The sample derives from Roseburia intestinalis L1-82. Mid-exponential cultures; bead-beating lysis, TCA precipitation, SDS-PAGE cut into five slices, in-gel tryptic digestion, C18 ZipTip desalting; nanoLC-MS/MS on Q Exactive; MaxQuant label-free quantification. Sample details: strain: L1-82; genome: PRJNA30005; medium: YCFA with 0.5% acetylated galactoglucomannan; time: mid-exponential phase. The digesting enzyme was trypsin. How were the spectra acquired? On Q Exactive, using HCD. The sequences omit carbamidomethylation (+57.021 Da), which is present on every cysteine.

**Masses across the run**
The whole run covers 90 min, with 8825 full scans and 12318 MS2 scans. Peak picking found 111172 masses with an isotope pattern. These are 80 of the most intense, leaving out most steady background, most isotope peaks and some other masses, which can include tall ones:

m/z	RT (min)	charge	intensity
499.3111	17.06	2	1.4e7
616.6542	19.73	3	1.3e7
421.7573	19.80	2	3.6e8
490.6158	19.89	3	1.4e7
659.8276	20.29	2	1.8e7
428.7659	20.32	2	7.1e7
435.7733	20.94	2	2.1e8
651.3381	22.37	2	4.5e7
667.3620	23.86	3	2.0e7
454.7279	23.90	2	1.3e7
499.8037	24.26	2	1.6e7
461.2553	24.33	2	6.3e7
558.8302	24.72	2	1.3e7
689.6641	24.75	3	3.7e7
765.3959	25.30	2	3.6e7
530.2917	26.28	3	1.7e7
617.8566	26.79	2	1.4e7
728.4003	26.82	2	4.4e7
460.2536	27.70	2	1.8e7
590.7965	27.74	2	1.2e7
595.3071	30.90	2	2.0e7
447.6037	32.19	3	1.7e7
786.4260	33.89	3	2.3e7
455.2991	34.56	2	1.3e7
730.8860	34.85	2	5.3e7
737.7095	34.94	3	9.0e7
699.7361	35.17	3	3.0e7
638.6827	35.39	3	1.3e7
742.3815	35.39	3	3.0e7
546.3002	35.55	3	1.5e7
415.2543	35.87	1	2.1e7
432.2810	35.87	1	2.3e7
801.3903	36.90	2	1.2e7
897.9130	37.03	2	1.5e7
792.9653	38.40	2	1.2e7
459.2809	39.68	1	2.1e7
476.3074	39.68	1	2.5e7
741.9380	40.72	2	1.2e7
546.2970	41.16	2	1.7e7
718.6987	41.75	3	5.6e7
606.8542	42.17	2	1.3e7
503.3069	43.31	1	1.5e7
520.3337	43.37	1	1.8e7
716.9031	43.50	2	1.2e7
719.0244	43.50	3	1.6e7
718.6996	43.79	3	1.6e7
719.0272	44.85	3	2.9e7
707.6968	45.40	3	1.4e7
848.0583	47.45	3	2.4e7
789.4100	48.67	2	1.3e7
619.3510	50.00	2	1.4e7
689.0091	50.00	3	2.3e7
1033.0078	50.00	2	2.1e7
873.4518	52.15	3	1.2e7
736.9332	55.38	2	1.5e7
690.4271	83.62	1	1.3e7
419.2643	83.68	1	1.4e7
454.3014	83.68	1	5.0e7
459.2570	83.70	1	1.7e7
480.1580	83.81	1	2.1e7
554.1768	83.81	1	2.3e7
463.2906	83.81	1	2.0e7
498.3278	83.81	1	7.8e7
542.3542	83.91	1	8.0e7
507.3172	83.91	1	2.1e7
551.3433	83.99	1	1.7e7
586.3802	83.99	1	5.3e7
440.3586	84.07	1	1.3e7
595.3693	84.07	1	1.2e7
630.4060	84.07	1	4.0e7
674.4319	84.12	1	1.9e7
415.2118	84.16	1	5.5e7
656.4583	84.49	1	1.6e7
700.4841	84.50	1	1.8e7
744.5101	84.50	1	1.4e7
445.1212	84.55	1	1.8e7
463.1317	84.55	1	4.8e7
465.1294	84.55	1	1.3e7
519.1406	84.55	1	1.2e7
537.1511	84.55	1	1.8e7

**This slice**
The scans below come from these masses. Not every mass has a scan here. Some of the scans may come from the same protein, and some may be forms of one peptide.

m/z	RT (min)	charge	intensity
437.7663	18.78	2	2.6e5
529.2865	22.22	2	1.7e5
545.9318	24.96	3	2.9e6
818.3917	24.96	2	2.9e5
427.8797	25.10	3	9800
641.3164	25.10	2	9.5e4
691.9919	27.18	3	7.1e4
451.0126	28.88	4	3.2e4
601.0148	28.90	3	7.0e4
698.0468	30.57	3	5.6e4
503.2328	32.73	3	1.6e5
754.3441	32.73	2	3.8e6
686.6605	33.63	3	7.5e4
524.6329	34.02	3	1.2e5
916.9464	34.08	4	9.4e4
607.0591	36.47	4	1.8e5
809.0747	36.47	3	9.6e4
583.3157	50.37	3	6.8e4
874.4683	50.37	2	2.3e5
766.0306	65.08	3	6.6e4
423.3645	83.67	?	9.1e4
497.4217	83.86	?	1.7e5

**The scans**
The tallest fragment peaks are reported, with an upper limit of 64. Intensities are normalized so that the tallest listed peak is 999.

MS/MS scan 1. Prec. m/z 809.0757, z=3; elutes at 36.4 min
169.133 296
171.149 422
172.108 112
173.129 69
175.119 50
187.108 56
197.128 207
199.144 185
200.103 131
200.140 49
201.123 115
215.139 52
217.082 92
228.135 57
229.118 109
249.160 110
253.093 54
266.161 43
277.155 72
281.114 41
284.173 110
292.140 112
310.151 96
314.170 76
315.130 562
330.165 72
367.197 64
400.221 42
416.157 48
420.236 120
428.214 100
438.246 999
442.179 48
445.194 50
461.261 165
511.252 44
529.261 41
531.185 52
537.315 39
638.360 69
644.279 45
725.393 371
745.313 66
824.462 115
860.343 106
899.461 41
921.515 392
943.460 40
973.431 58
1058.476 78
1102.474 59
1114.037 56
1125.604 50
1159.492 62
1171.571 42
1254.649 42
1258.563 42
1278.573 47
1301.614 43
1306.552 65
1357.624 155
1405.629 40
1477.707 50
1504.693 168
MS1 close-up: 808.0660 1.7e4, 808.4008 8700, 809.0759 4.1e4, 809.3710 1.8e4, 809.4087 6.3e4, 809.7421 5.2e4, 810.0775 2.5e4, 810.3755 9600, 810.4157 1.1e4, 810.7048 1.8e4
Ion assignments: y4 (438.246) | a2 (171.149) | y9 (921.515) | y7 (725.393) | int(PV-CO) (169.133) | int(PV) (197.128) | b2 (199.144) | b13 (1504.693) | y9^2 (461.261) | b12 (1357.624) | y4-H2O (420.236) | int(TV) (201.123) | y8 (824.462) | int(PGH) (292.140) | y2 (284.173) | int(LD) (229.118) | int(DT) (217.082) | b9 (1058.476) | b3 (314.170) | int(DTL) (330.165) | int(TV-CO) (173.129) | y6 (638.360) | y20^2 (1114.037) | int(VS) (187.108) | int(HD) (253.093) | int(DYHD) (531.185) | int(TL) (215.139) | y11 (1125.604) | int(DTLD) (445.194) | int(DYH) (416.157) | y2-H2O (266.161) | y12 (1254.649) | b10 (1171.571) | b8 (943.460) | y5 (537.315)
Leading candidate: VVDTLDYHDIEGFPVSTVPGHK, almost certain, 99%
Protein: Purine nucleoside phosphorylase (ROSINTL182_06062, C7G838)

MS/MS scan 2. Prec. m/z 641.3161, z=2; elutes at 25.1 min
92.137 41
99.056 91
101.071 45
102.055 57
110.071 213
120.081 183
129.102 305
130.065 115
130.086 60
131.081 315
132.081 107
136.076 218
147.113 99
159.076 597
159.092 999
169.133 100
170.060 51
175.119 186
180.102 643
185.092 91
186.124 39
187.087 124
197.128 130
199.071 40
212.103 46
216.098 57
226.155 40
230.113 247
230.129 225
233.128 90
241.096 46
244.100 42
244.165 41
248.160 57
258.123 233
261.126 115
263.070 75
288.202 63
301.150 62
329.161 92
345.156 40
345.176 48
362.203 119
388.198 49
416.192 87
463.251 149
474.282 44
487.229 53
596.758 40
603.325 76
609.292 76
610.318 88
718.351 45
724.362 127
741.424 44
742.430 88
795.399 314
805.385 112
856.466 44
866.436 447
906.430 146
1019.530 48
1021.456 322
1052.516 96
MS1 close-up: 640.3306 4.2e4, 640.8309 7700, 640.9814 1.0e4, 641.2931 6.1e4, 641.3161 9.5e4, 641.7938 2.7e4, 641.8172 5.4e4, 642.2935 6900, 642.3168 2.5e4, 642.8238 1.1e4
Ion assignments: W immonium (159.092) | b2 (159.076) | y8 (866.436) | a2 (131.081) | y7 (795.399) | y1-H2O (129.102) | b3 (230.113) | int(AW) (258.123) | int(AW-CO) (230.129) | F immonium (120.081) | y4 (463.251) | y6 (724.362) | y3 (362.203) | y1 (147.113) | y9 (1052.516) | int(AAW) (329.161) | y5 (610.318) | b4 (416.192) | y1-NH3 (130.086) | int(TN) (216.098) | y2 (248.160) | b5 (487.229) | a4 (388.198) | y3-NH3 (345.176) | b3-H2O (212.103)
Leading candidate: SAAWAANFTNTK, almost certain, 99%
Protein: NAD-dependent glycerol-3-phosphate dehydrogenase domain protein (RIL182_00013, C7GCJ2)
Probable co-eluting peptide: LM[Oxidation]DTSDEWIR, 2+, precursor 641.29. Ions: y1 (175.119) | b2 (261.126) | y2 (288.202) | y3 (474.282) | y4 (603.325) | y5 (718.351) | y6 (805.385) | y7 (906.430) | y8 (1021.456)

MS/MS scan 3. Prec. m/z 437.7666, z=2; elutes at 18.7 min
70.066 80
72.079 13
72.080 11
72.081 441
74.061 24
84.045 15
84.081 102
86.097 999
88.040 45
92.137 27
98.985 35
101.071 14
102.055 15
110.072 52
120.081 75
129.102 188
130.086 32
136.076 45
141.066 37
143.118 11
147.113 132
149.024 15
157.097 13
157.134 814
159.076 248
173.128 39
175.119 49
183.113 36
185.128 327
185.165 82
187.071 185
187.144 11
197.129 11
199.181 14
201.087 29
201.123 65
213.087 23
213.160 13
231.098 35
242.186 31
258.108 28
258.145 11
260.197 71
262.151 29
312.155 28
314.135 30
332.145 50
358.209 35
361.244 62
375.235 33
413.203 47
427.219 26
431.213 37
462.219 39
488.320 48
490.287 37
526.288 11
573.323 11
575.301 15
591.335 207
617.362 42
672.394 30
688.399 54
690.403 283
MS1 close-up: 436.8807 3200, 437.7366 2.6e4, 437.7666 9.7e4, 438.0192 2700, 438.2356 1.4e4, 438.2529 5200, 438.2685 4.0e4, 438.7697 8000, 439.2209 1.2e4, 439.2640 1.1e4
Ion assignments: L/I immonium (86.097) | a2 (157.134) | V immonium (72.081) | b2 (185.128) | y6 (690.403) | y5 (591.335) | y1-H2O (129.102) | y1 (147.113) | K-NH3 immonium (84.081) | int(LV-CO) (185.165) | y2 (260.197) | int(VT) (201.123) | y3 (361.244) | int(TET) (332.145) | int(VT-CO) (173.128) | y4 (490.287) | int(VTET) (431.213) | int(VT-H2O) (183.113) | int(TE) (231.098) | y1-NH3 (130.086) | y2-H2O (242.186) | y6-H2O (672.394) | int(TET-H2O) (314.135) | T immonium (74.061) | int(TE-H2O) (213.087) | E-H2O immonium (84.045) | E immonium (102.055) | int(LV) (213.160) | y5-H2O (573.323)
Leading candidate: ALVTETIK, almost certain, 99%
Protein: Purine nucleoside phosphorylase (ROSINTL182_06062, C7G838)

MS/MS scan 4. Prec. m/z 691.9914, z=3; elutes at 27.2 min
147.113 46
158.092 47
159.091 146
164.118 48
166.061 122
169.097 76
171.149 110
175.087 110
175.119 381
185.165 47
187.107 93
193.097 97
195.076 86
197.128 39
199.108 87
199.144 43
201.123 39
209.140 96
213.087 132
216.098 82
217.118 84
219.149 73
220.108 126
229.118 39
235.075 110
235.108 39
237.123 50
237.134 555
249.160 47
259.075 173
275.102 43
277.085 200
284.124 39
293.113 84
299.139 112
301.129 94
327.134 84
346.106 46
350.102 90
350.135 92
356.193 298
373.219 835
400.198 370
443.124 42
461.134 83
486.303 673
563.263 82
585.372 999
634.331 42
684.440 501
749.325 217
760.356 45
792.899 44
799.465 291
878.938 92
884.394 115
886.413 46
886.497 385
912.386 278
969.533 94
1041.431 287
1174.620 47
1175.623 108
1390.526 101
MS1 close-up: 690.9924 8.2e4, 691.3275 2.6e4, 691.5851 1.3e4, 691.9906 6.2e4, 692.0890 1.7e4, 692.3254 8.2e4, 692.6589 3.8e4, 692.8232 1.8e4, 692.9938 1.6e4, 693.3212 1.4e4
Ion assignments: y5 (585.372) | y3 (373.219) | y4 (486.303) | b2 (237.134) | y6 (684.440) | y8 (886.497) | y1 (175.119) | b3 (400.198) | y3-NH3 (356.193) | y7 (799.465) | b8 (1041.431) | b7 (912.386) | b6 (749.325) | int(EM[Oxidation]) (277.085) | int(EM[Oxidation]-H2O) (259.075) | a7 (884.394) | int(YY-CO) (299.139) | int(M[Oxidation]S) (235.075) | int(VV-CO) (171.149) | b11 (1390.526) | a2 (209.140) | int(HY) (301.129) | y9-CH4SO (969.533) | int(YEG) (350.135) | int(M[Oxidation]SD) (350.102) | int(PT) (199.108) | int(YE) (293.113) | int(YY) (327.134) | b4 (563.263) | y1-NH3 (158.092) | int(VV) (199.144) | int(YE-H2O) (275.102)
Leading candidate: VHYYEGYEM[Oxidation]SDVVLPTR, almost certain, 99%
Protein: Purine nucleoside phosphorylase (ROSINTL182_06062, C7G838)

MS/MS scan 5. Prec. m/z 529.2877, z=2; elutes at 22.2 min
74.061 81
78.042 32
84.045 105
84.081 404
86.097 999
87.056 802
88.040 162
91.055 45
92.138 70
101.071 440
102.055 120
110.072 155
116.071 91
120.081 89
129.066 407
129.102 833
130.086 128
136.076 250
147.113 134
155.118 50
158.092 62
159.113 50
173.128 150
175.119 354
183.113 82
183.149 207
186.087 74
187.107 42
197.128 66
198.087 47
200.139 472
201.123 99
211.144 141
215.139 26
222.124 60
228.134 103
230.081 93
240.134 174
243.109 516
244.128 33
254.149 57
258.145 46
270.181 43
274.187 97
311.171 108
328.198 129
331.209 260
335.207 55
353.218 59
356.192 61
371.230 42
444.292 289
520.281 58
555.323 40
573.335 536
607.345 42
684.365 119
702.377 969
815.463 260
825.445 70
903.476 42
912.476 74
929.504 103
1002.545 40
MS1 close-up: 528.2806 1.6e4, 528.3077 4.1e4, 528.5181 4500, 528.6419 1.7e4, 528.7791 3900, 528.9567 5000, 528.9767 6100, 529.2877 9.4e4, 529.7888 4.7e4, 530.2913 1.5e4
Ion assignments: L/I immonium (86.097) | y6 (702.377) | N immonium (87.056) | y5 (573.335) | b3 (243.109) | int(NI-CO) (200.139) | a2 (101.071) | b2 (129.066) | y1 (175.119) | y4 (444.292) | y3 (331.209) | y7 (815.463) | a4 (328.198) | E immonium (102.055) | y6-H2O (684.365) | E-H2O immonium (84.045) | y8 (929.504) | int(NI) (228.134) | y2 (274.187) | y8-NH3 (912.476) | int(AN) (186.087) | y1-NH3 (158.092) | b4 (356.192) | p-H2O^2 (520.281) | int(LGV) (270.181) | y5-H2O (555.323)
Leading candidate: GANIEELGVR, almost certain, 99%
Protein: Purine nucleoside phosphorylase (ROSINTL182_06062, C7G838)

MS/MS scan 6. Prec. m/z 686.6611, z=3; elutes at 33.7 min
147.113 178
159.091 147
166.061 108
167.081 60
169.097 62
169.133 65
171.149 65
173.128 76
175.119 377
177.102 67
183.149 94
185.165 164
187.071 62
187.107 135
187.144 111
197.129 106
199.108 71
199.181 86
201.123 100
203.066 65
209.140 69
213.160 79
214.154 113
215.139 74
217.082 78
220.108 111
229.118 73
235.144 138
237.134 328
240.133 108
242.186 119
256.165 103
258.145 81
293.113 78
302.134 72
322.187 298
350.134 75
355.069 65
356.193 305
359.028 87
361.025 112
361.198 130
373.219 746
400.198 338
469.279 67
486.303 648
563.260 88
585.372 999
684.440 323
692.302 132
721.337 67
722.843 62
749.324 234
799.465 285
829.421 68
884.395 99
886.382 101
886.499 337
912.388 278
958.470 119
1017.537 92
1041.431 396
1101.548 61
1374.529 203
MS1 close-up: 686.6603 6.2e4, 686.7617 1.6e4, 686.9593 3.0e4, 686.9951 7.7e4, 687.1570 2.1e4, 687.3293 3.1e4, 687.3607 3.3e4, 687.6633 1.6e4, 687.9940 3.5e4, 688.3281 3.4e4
Relative to scan 4, this peptide measures about 15.99 Da lighter. Recurring here: scan 4's b8, y1, y3, y4, y5, y6, y7 and y8. Shifted by that mass: that scan's b11 to 1374.529.
Ion assignments: y5 (585.372) | y3 (373.219) | y4 (486.303) | b8 (1041.431) | y1 (175.119) | b3 (400.198) | y8 (886.499) | b2 (237.134) | y6 (684.440) | y3-NH3 (356.193) | y7 (799.465) | b7 (912.388) | b6 (749.324) | b11 (1374.529) | int(VL-CO) (185.165) | y4-NH3^2 (235.144) | b5 (692.302) | a7 (884.395) | y9 (1017.537) | b4 (563.260) | int(VL) (213.160) | int(YE) (293.113) | int(YEG) (350.134) | int(SDV) (302.134) | int(PT) (199.108) | a2 (209.140) | y4-NH3 (469.279) | int(SD) (203.066) | int(EG) (187.071)
Leading candidate: VHYYEGYEMSDVVLPTR, almost certain, 99%
Protein: Purine nucleoside phosphorylase (ROSINTL182_06062, C7G838)

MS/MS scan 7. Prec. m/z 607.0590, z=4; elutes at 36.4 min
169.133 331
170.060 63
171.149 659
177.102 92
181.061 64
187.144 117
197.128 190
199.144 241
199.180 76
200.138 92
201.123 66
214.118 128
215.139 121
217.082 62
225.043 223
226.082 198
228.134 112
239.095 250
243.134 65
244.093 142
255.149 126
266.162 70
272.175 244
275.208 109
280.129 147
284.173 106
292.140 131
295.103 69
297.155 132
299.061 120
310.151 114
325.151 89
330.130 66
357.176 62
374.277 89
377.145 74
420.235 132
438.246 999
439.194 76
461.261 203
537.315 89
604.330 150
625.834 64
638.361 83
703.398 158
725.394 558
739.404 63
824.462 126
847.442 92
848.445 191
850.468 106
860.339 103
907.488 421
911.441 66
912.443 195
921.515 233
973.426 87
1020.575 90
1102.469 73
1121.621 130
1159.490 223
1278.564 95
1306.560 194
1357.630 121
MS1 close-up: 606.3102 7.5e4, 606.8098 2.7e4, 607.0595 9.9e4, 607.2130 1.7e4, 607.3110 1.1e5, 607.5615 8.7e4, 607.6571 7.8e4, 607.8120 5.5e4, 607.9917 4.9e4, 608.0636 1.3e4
The same neutral mass as scan 1, at another charge and at about the same time. Recurring here: scan 1's y2, y4, y5, y6, y7, y8, y9 and y9^2.
Ion assignments: y4 (438.246) | a2 (171.149) | y7 (725.394) | b2 (199.144) | y9 (921.515) | y9^2 (461.261) | y4-H2O (420.235) | int(PGH) (292.140) | y8 (824.462) | b12 (1357.630) | y2 (284.173) | y5 (537.315) | y6 (638.361) | y2-H2O (266.162)
Leading candidate: VVDTLDYHDIEGFPVSTVPGHK, highly likely, 90%
Protein: Purine nucleoside phosphorylase (ROSINTL182_06062, C7G838)

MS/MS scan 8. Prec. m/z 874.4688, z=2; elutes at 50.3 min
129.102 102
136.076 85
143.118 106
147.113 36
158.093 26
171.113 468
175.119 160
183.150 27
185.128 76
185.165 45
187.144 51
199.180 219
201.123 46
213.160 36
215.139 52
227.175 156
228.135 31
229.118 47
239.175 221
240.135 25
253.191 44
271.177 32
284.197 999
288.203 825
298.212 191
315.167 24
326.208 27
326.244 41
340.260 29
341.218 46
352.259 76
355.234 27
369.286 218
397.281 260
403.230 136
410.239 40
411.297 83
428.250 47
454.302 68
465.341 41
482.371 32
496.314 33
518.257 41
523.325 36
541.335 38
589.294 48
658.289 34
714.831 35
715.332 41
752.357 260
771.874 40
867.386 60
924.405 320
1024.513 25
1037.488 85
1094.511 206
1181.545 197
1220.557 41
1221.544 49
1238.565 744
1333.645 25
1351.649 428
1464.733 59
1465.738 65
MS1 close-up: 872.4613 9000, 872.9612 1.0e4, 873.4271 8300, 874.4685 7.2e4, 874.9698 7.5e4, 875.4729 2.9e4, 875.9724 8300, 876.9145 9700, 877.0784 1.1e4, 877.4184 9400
Ion assignments: b3 (284.197) | y2 (288.203) | y12 (1238.565) | b2 (171.113) | y13 (1351.649) | y8 (924.405) | b4 (397.281) | y6 (752.357) | int(LI-CO) (199.180) | a4 (369.286) | y10 (1094.511) | y11 (1181.545) | int(ALI) (298.212) | y1 (175.119) | int(LI) (227.175) | y3 (403.230) | a2 (143.118) | Y immonium (136.076) | y9 (1037.488) | int(ALIL) (411.297) | int(AL) (185.128) | y14 M+1 (1465.738) | y7 (867.386) | y14 (1464.733) | y12-NH3 (1221.544) | y5 (589.294) | int(DI) (229.118) | int(DI-CO) (201.123) | y12-H2O (1220.557) | y4 (518.257) | y2-NH3 (271.177) | int(GLG) (228.135) | int(LIL) (340.260) | y1-NH3 (158.093) | y13-H2O (1333.645) | int(LGSG) (315.167)
Leading candidate: VALILGSGLGDYADDIR, almost certain, 99%
Protein: Purine nucleoside phosphorylase (ROSINTL182_06062, C7G838)

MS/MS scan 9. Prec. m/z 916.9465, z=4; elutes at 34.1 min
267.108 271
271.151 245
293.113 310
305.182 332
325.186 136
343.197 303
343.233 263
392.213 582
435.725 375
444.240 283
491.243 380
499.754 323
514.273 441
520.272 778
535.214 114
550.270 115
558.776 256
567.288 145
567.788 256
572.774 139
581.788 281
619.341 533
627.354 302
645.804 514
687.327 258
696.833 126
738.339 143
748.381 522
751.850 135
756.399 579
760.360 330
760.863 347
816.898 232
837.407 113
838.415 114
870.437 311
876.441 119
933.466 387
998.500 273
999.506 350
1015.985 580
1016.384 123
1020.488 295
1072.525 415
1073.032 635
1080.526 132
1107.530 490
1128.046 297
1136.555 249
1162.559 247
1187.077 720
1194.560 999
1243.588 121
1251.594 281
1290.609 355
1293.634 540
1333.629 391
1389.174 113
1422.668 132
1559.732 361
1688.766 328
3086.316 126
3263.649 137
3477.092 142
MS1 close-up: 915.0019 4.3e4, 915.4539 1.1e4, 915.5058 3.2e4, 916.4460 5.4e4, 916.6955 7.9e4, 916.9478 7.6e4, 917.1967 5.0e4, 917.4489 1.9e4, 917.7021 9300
Ion assignments: -
Leading candidate: no reliable match

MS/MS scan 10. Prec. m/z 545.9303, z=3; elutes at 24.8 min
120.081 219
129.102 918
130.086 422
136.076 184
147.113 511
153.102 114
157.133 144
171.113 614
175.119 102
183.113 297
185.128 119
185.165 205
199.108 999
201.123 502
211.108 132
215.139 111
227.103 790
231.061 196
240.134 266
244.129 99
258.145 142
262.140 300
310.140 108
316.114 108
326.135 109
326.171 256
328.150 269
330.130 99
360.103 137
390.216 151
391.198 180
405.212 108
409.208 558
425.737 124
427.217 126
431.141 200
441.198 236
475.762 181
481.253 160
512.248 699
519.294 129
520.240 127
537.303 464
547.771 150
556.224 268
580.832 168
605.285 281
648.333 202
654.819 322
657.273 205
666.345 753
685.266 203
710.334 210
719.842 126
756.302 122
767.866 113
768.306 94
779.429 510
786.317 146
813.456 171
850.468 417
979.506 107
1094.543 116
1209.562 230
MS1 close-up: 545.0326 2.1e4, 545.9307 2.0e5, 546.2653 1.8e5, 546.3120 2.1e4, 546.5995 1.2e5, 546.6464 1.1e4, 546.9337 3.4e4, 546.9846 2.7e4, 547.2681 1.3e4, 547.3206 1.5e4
Ion assignments: b2 (199.108) | y1-H2O (129.102) | int(PE) (227.103) | y5 (666.345) | y13^3 (512.248) | a2 (171.113) | y3 (409.208) | y1 (147.113) | y6 (779.429) | y4 (537.303) | y1-NH3 (130.086) | y7 (850.468) | y11^2 (654.819) | y2 (262.140) | y10^2 (605.285) | b3 (328.150) | int(PEVDD) (556.224) | int(EK-H2O) (240.134) | int(PEV) (326.171) | int(PEVD) (441.198) | y10 (1209.562) | F immonium (120.081) | y12-H2O^2 (710.334) | b6 (657.273) | int(PEVDDE) (685.266) | y5-H2O (648.333) | int(DDEA) (431.141) | int(DD) (231.061) | y3-H2O (391.198) | y8-H2O^2 (481.253) | y6^2 (390.216) | y9^2 (547.771) | b7 (786.317) | int(AL-CO) (157.133) | int(EK) (258.145) | int(DDE) (360.103) | y4-H2O (519.294) | int(EKFD) (520.240) | b4 (427.217) | y7^2 (425.737) | int(AL) (185.128) | y9 (1094.543) | y13^2 (767.866) | int(DEA) (316.114) | int(EKF) (405.212) | b3-H2O (310.140) | y8 (979.506) | y2-H2O (244.129) | int(VDD) (330.130) | b7-H2O (768.306)
Leading candidate: TPEVDDEALEKFDK, almost certain, 99%
Protein: Beta-lactoglobulin (LGB, P02754, Bos taurus), a common contaminant

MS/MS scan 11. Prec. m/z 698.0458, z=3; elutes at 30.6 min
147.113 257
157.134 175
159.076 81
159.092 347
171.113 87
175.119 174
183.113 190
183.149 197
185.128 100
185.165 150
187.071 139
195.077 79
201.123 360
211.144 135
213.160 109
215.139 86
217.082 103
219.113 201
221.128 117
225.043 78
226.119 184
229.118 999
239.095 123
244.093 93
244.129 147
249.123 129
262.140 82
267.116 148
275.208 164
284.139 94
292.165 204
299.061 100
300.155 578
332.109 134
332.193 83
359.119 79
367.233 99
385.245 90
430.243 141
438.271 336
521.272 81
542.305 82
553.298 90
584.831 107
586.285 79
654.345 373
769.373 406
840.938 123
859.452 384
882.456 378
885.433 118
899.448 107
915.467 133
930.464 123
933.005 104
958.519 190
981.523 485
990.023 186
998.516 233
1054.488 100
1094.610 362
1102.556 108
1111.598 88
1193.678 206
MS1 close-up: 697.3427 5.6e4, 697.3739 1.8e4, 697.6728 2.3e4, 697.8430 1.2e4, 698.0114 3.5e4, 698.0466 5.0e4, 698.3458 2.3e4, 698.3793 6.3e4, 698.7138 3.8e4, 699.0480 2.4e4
Ion assignments: b2 (229.118) | b3 (300.155) | y8 (981.523) | y6 (769.373) | y7 (882.456) | y5 (654.345) | y9 (1094.610) | a2 (201.123) | y3 (438.271) | y1 (147.113) | b9 (998.516) | y10 (1193.678) | int(YK) (292.165) | y17^2 (990.023) | int(AL-CO) (157.134) | y2 (275.208) | int(VL-CO) (185.165) | int(DA) (187.071) | int(DTD) (332.109) | int(VL) (213.160) | b8 (899.448) | int(DT) (217.082) | int(AL) (185.128) | int(EN) (244.093) | y4 (553.298) | b10 (1111.598) | int(DA-CO) (159.076) | int(N[Deamidated]EN) (359.119)
Leading candidate: IDALN[Deamidated]ENKVLVLDTDYKK, about even, 50% / IDALNEN[Deamidated]KVLVLDTDYKK, about even, 45%
The site of the modification is ambiguous.
Protein: Beta-lactoglobulin (LGB, P02754, Bos taurus), a common contaminant

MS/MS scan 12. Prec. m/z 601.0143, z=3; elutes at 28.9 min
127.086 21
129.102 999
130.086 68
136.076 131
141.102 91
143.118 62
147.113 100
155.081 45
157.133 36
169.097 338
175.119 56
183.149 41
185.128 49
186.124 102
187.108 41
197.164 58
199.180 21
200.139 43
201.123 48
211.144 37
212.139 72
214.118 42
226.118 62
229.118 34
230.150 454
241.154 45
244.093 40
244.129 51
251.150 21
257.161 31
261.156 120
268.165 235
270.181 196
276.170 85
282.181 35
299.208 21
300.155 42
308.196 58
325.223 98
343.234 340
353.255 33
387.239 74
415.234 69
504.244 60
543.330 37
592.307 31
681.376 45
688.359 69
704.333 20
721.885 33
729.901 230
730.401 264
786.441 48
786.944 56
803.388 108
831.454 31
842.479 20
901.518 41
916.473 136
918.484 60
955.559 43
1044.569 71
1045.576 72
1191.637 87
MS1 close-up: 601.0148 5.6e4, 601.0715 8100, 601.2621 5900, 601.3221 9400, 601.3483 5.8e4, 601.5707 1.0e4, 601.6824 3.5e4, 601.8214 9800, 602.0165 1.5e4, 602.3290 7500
Ion assignments: y1-H2O (129.102) | b2 (230.150) | b3 (343.234) | y13^2 M+1 (730.401) | int(PAV) (268.165) | y13^2 (729.901) | y8 (916.473) | y2 (261.156) | y7 (803.388) | y1 (147.113) | b3-H2O (325.223) | y10 (1191.637) | b2-H2O (212.139) | y9 M+1 (1045.576) | y9 (1044.569) | int(PAVF) (415.234) | y6 (688.359) | y1-NH3 (130.086) | y4 (504.244) | y14^2 M+1 (786.944) | y2-NH3 (244.129) | y14^2 (786.441) | y12^2 (681.376) | int(IDA) (300.155) | int(PAVFK) (543.330) | int(IPA) (282.181)
Leading candidate: TKIPAVFKIDALNENK, almost certain, 99%
Protein: Beta-lactoglobulin (LGB, P02754, Bos taurus), a common contaminant

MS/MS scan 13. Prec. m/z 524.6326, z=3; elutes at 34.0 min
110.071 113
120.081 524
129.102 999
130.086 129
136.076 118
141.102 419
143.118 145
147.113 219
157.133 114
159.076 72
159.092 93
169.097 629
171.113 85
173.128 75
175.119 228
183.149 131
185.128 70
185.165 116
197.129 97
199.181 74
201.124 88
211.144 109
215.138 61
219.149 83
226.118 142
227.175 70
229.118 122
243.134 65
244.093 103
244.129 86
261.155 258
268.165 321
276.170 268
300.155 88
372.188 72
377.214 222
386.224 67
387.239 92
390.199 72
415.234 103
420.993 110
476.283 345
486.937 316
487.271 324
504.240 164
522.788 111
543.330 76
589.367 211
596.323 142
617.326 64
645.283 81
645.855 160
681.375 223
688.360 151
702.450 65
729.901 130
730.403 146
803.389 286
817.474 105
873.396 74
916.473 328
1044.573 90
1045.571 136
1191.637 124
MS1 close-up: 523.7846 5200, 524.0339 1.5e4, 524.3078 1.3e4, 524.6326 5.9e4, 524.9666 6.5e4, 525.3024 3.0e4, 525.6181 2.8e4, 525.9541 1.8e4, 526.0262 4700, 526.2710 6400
Compared with scan 12, the neutral mass is about 229.15 Da lighter. The peaks in common include that scan's y4, y6, y7, y8, y9, y10, y12^2 and y13^2.
Ion assignments: y1-H2O (129.102) | F immonium (120.081) | y8 (916.473) | y13^3 M+1 (487.271) | int(PAV) (268.165) | y13^3 (486.937) | y7 (803.389) | y2 (261.155) | y12^2 (681.375) | y1 (147.113) | y4 (504.240) | y11^2 (645.855) | y6 (688.360) | y13^2 M+1 (730.403) | y10^2 (596.323) | a2 (183.149) | y13^2 (729.901) | y1-NH3 (130.086) | y10 (1191.637) | y9^2 (522.788) | b2 (211.144) | int(PAVF) (415.234) | y9 (1044.573) | int(IDA) (300.155) | y2-NH3 (244.129) | int(PAVFK) (543.330) | y3 (390.199) | y3-H2O (372.188) | y5 (617.326)
Leading candidate: IPAVFKIDALNENK, almost certain, 99%
Protein: Beta-lactoglobulin (LGB, P02754, Bos taurus), a common contaminant

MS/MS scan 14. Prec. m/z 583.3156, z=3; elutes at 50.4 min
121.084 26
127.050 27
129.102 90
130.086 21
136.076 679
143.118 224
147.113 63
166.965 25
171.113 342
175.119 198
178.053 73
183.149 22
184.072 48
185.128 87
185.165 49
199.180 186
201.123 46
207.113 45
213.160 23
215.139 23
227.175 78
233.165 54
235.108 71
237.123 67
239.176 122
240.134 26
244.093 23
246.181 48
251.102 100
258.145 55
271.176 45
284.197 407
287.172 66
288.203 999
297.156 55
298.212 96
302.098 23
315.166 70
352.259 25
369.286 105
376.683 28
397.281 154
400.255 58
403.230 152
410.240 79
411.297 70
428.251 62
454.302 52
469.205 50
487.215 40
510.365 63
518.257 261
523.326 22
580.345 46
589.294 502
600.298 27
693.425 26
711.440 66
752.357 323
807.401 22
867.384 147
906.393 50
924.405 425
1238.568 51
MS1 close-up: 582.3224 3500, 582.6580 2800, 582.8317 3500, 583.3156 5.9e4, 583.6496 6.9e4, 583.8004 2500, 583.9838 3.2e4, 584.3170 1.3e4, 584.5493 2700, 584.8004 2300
Same neutral mass as scan 8, at another charge and at about the same time. The peaks in common include scan 8's y2, y3, y4, y5, y6, y7, y8 and y12.
Ion assignments: y2 (288.203) | Y immonium (136.076) | y5 (589.294) | y8 (924.405) | b3 (284.197) | b2 (171.113) | y6 (752.357) | y4 (518.257) | a2 (143.118) | y1 (175.119) | int(LI-CO) (199.180) | b4 (397.281) | y3 (403.230) | y7 (867.384) | a4 (369.286) | int(ALI) (298.212) | int(AL) (185.128) | int(LI) (227.175) | int(YA) (235.108) | int(LGSG) (315.166) | int(ALIL) (411.297) | b8 (711.440) | b5 (510.365) | int(LGS) (258.145) | y12 (1238.568) | y8-H2O (906.393) | int(YA-CO) (207.113) | y2-NH3 (271.176) | y6^2 (376.683) | b8-H2O (693.425) | int(LGS-H2O) (240.134) | int(ADD) (302.098)
Leading candidate: VALILGSGLGDYADDIR, almost certain, 99%
Protein: Purine nucleoside phosphorylase (ROSINTL182_06062, C7G838)

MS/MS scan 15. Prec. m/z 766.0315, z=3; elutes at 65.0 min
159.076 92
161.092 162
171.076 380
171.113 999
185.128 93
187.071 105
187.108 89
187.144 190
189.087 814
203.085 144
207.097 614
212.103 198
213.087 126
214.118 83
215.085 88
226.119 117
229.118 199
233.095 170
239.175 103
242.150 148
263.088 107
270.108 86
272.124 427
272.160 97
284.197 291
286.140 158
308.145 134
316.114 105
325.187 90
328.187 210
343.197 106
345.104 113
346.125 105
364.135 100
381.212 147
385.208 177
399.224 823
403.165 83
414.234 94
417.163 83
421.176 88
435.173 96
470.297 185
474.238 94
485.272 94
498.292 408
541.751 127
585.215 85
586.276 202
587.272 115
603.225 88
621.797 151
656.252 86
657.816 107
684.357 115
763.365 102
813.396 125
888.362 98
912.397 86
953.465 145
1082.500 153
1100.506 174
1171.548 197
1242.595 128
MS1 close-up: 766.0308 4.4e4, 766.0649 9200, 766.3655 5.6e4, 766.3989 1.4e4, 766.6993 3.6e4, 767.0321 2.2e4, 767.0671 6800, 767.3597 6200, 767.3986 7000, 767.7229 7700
Ion assignments: -
Leading candidate: not identified

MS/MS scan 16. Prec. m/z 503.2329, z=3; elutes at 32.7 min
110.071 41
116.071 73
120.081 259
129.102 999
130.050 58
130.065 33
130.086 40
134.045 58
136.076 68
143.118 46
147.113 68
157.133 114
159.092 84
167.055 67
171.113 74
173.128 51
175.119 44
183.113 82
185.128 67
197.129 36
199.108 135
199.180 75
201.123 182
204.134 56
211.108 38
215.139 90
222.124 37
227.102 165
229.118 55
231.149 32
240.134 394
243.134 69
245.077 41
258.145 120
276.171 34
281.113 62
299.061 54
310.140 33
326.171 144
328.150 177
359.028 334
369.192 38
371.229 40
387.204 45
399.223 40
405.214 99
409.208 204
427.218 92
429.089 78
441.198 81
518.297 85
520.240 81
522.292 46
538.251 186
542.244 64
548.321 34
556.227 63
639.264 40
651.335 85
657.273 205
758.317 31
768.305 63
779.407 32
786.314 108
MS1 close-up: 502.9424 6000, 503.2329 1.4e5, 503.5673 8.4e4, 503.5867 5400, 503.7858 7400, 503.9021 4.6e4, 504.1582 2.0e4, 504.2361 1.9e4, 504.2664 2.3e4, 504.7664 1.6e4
Compared with scan 10, the neutral mass is about 128.09 Da lighter. Recurring here: scan 10's b2, b3, b4, b6 and b7. Moved by the same mass: scan 10's y2 to 134.045 (y1 here), y3 to 281.113 (y2 here), y4 to 409.208 (y3 here), y5 to 538.251 (y4 here), y6 to 651.335 (y5 here).
Ion assignments: F immonium (120.081) | b6 (657.273) | y3 (409.208) | y4 (538.251) | b3 (328.150) | y5^2 (326.171) | b2 (199.108) | b7 (786.314) | int(EKF) (405.214) | b4 (427.218) | int(LEKF) (518.297) | y5 (651.335) | y4-H2O (520.240) | int(PEVD) (441.198) | a2 (171.113) | b5 (542.244) | int(PEVDD) (556.227) | b7-H2O (768.305) | y2 (281.113) | y1 (134.045) | int(EKF-H2O) (387.204) | int(LEK) (371.229) | b6-H2O (639.264) | a4 (399.223) | b3-H2O (310.140) | a7 (758.317)
Leading candidate: TPEVDDEALEKFD, almost certain, 99%
Protein: Beta-lactoglobulin (LGB, P02754, Bos taurus), a common contaminant

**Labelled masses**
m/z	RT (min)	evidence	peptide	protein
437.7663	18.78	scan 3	ALVTETIK	Purine nucleoside phosphorylase (C7G838)
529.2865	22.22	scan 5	GANIEELGVR	Purine nucleoside phosphorylase (C7G838)
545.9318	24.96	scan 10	TPEVDDEALEKFDK	LGB of Bos taurus, a contaminant
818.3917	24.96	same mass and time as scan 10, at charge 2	TPEVDDEALEKFDK	LGB of Bos taurus, a contaminant
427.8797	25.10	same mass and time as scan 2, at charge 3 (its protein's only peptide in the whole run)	SAAWAANFTNTK	NAD-dependent glycerol-3-phosphate dehydrogenase domain protein (C7GCJ2) (rests on one peptide)
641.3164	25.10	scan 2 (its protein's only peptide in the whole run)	SAAWAANFTNTK	NAD-dependent glycerol-3-phosphate dehydrogenase domain protein (C7GCJ2) (rests on one peptide)
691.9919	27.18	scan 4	VHYYEGYEM[Oxidation]SDVVLPTR	Purine nucleoside phosphorylase (C7G838)
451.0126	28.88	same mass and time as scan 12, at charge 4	TKIPAVFKIDALNENK	LGB of Bos taurus, a contaminant
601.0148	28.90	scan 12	TKIPAVFKIDALNENK	LGB of Bos taurus, a contaminant
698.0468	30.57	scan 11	IDALN[Deamidated]ENKVLVLDTDYKK (site uncertain)	LGB of Bos taurus, a contaminant
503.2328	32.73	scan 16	TPEVDDEALEKFD	LGB of Bos taurus, a contaminant
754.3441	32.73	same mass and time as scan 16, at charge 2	TPEVDDEALEKFD	LGB of Bos taurus, a contaminant
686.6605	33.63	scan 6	VHYYEGYEMSDVVLPTR	Purine nucleoside phosphorylase (C7G838)
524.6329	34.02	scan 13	IPAVFKIDALNENK	LGB of Bos taurus, a contaminant
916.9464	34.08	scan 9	no label	-
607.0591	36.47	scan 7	VVDTLDYHDIEGFPVSTVPGHK	Purine nucleoside phosphorylase (C7G838)
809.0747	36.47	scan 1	VVDTLDYHDIEGFPVSTVPGHK	Purine nucleoside phosphorylase (C7G838)
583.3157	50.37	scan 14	VALILGSGLGDYADDIR	Purine nucleoside phosphorylase (C7G838)
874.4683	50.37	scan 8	VALILGSGLGDYADDIR	Purine nucleoside phosphorylase (C7G838)
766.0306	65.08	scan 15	no label	-
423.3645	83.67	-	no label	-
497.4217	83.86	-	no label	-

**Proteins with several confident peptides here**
- Scans 1, 3, 4, 5, 6, 7, 8 and 14: 5 peptides of Purine nucleoside phosphorylase (ROSINTL182_06062, C7G838). These scans cover residues 27-65, 85-101, 146-155 and 266-273 of its 280 residues.
- Scans 10, 11, 12, 13 and 16: 5 peptides of Beta-lactoglobulin (LGB, P02754, Bos taurus), a common contaminant. These scans cover residues 92-117 and 141-154 of its 178 residues.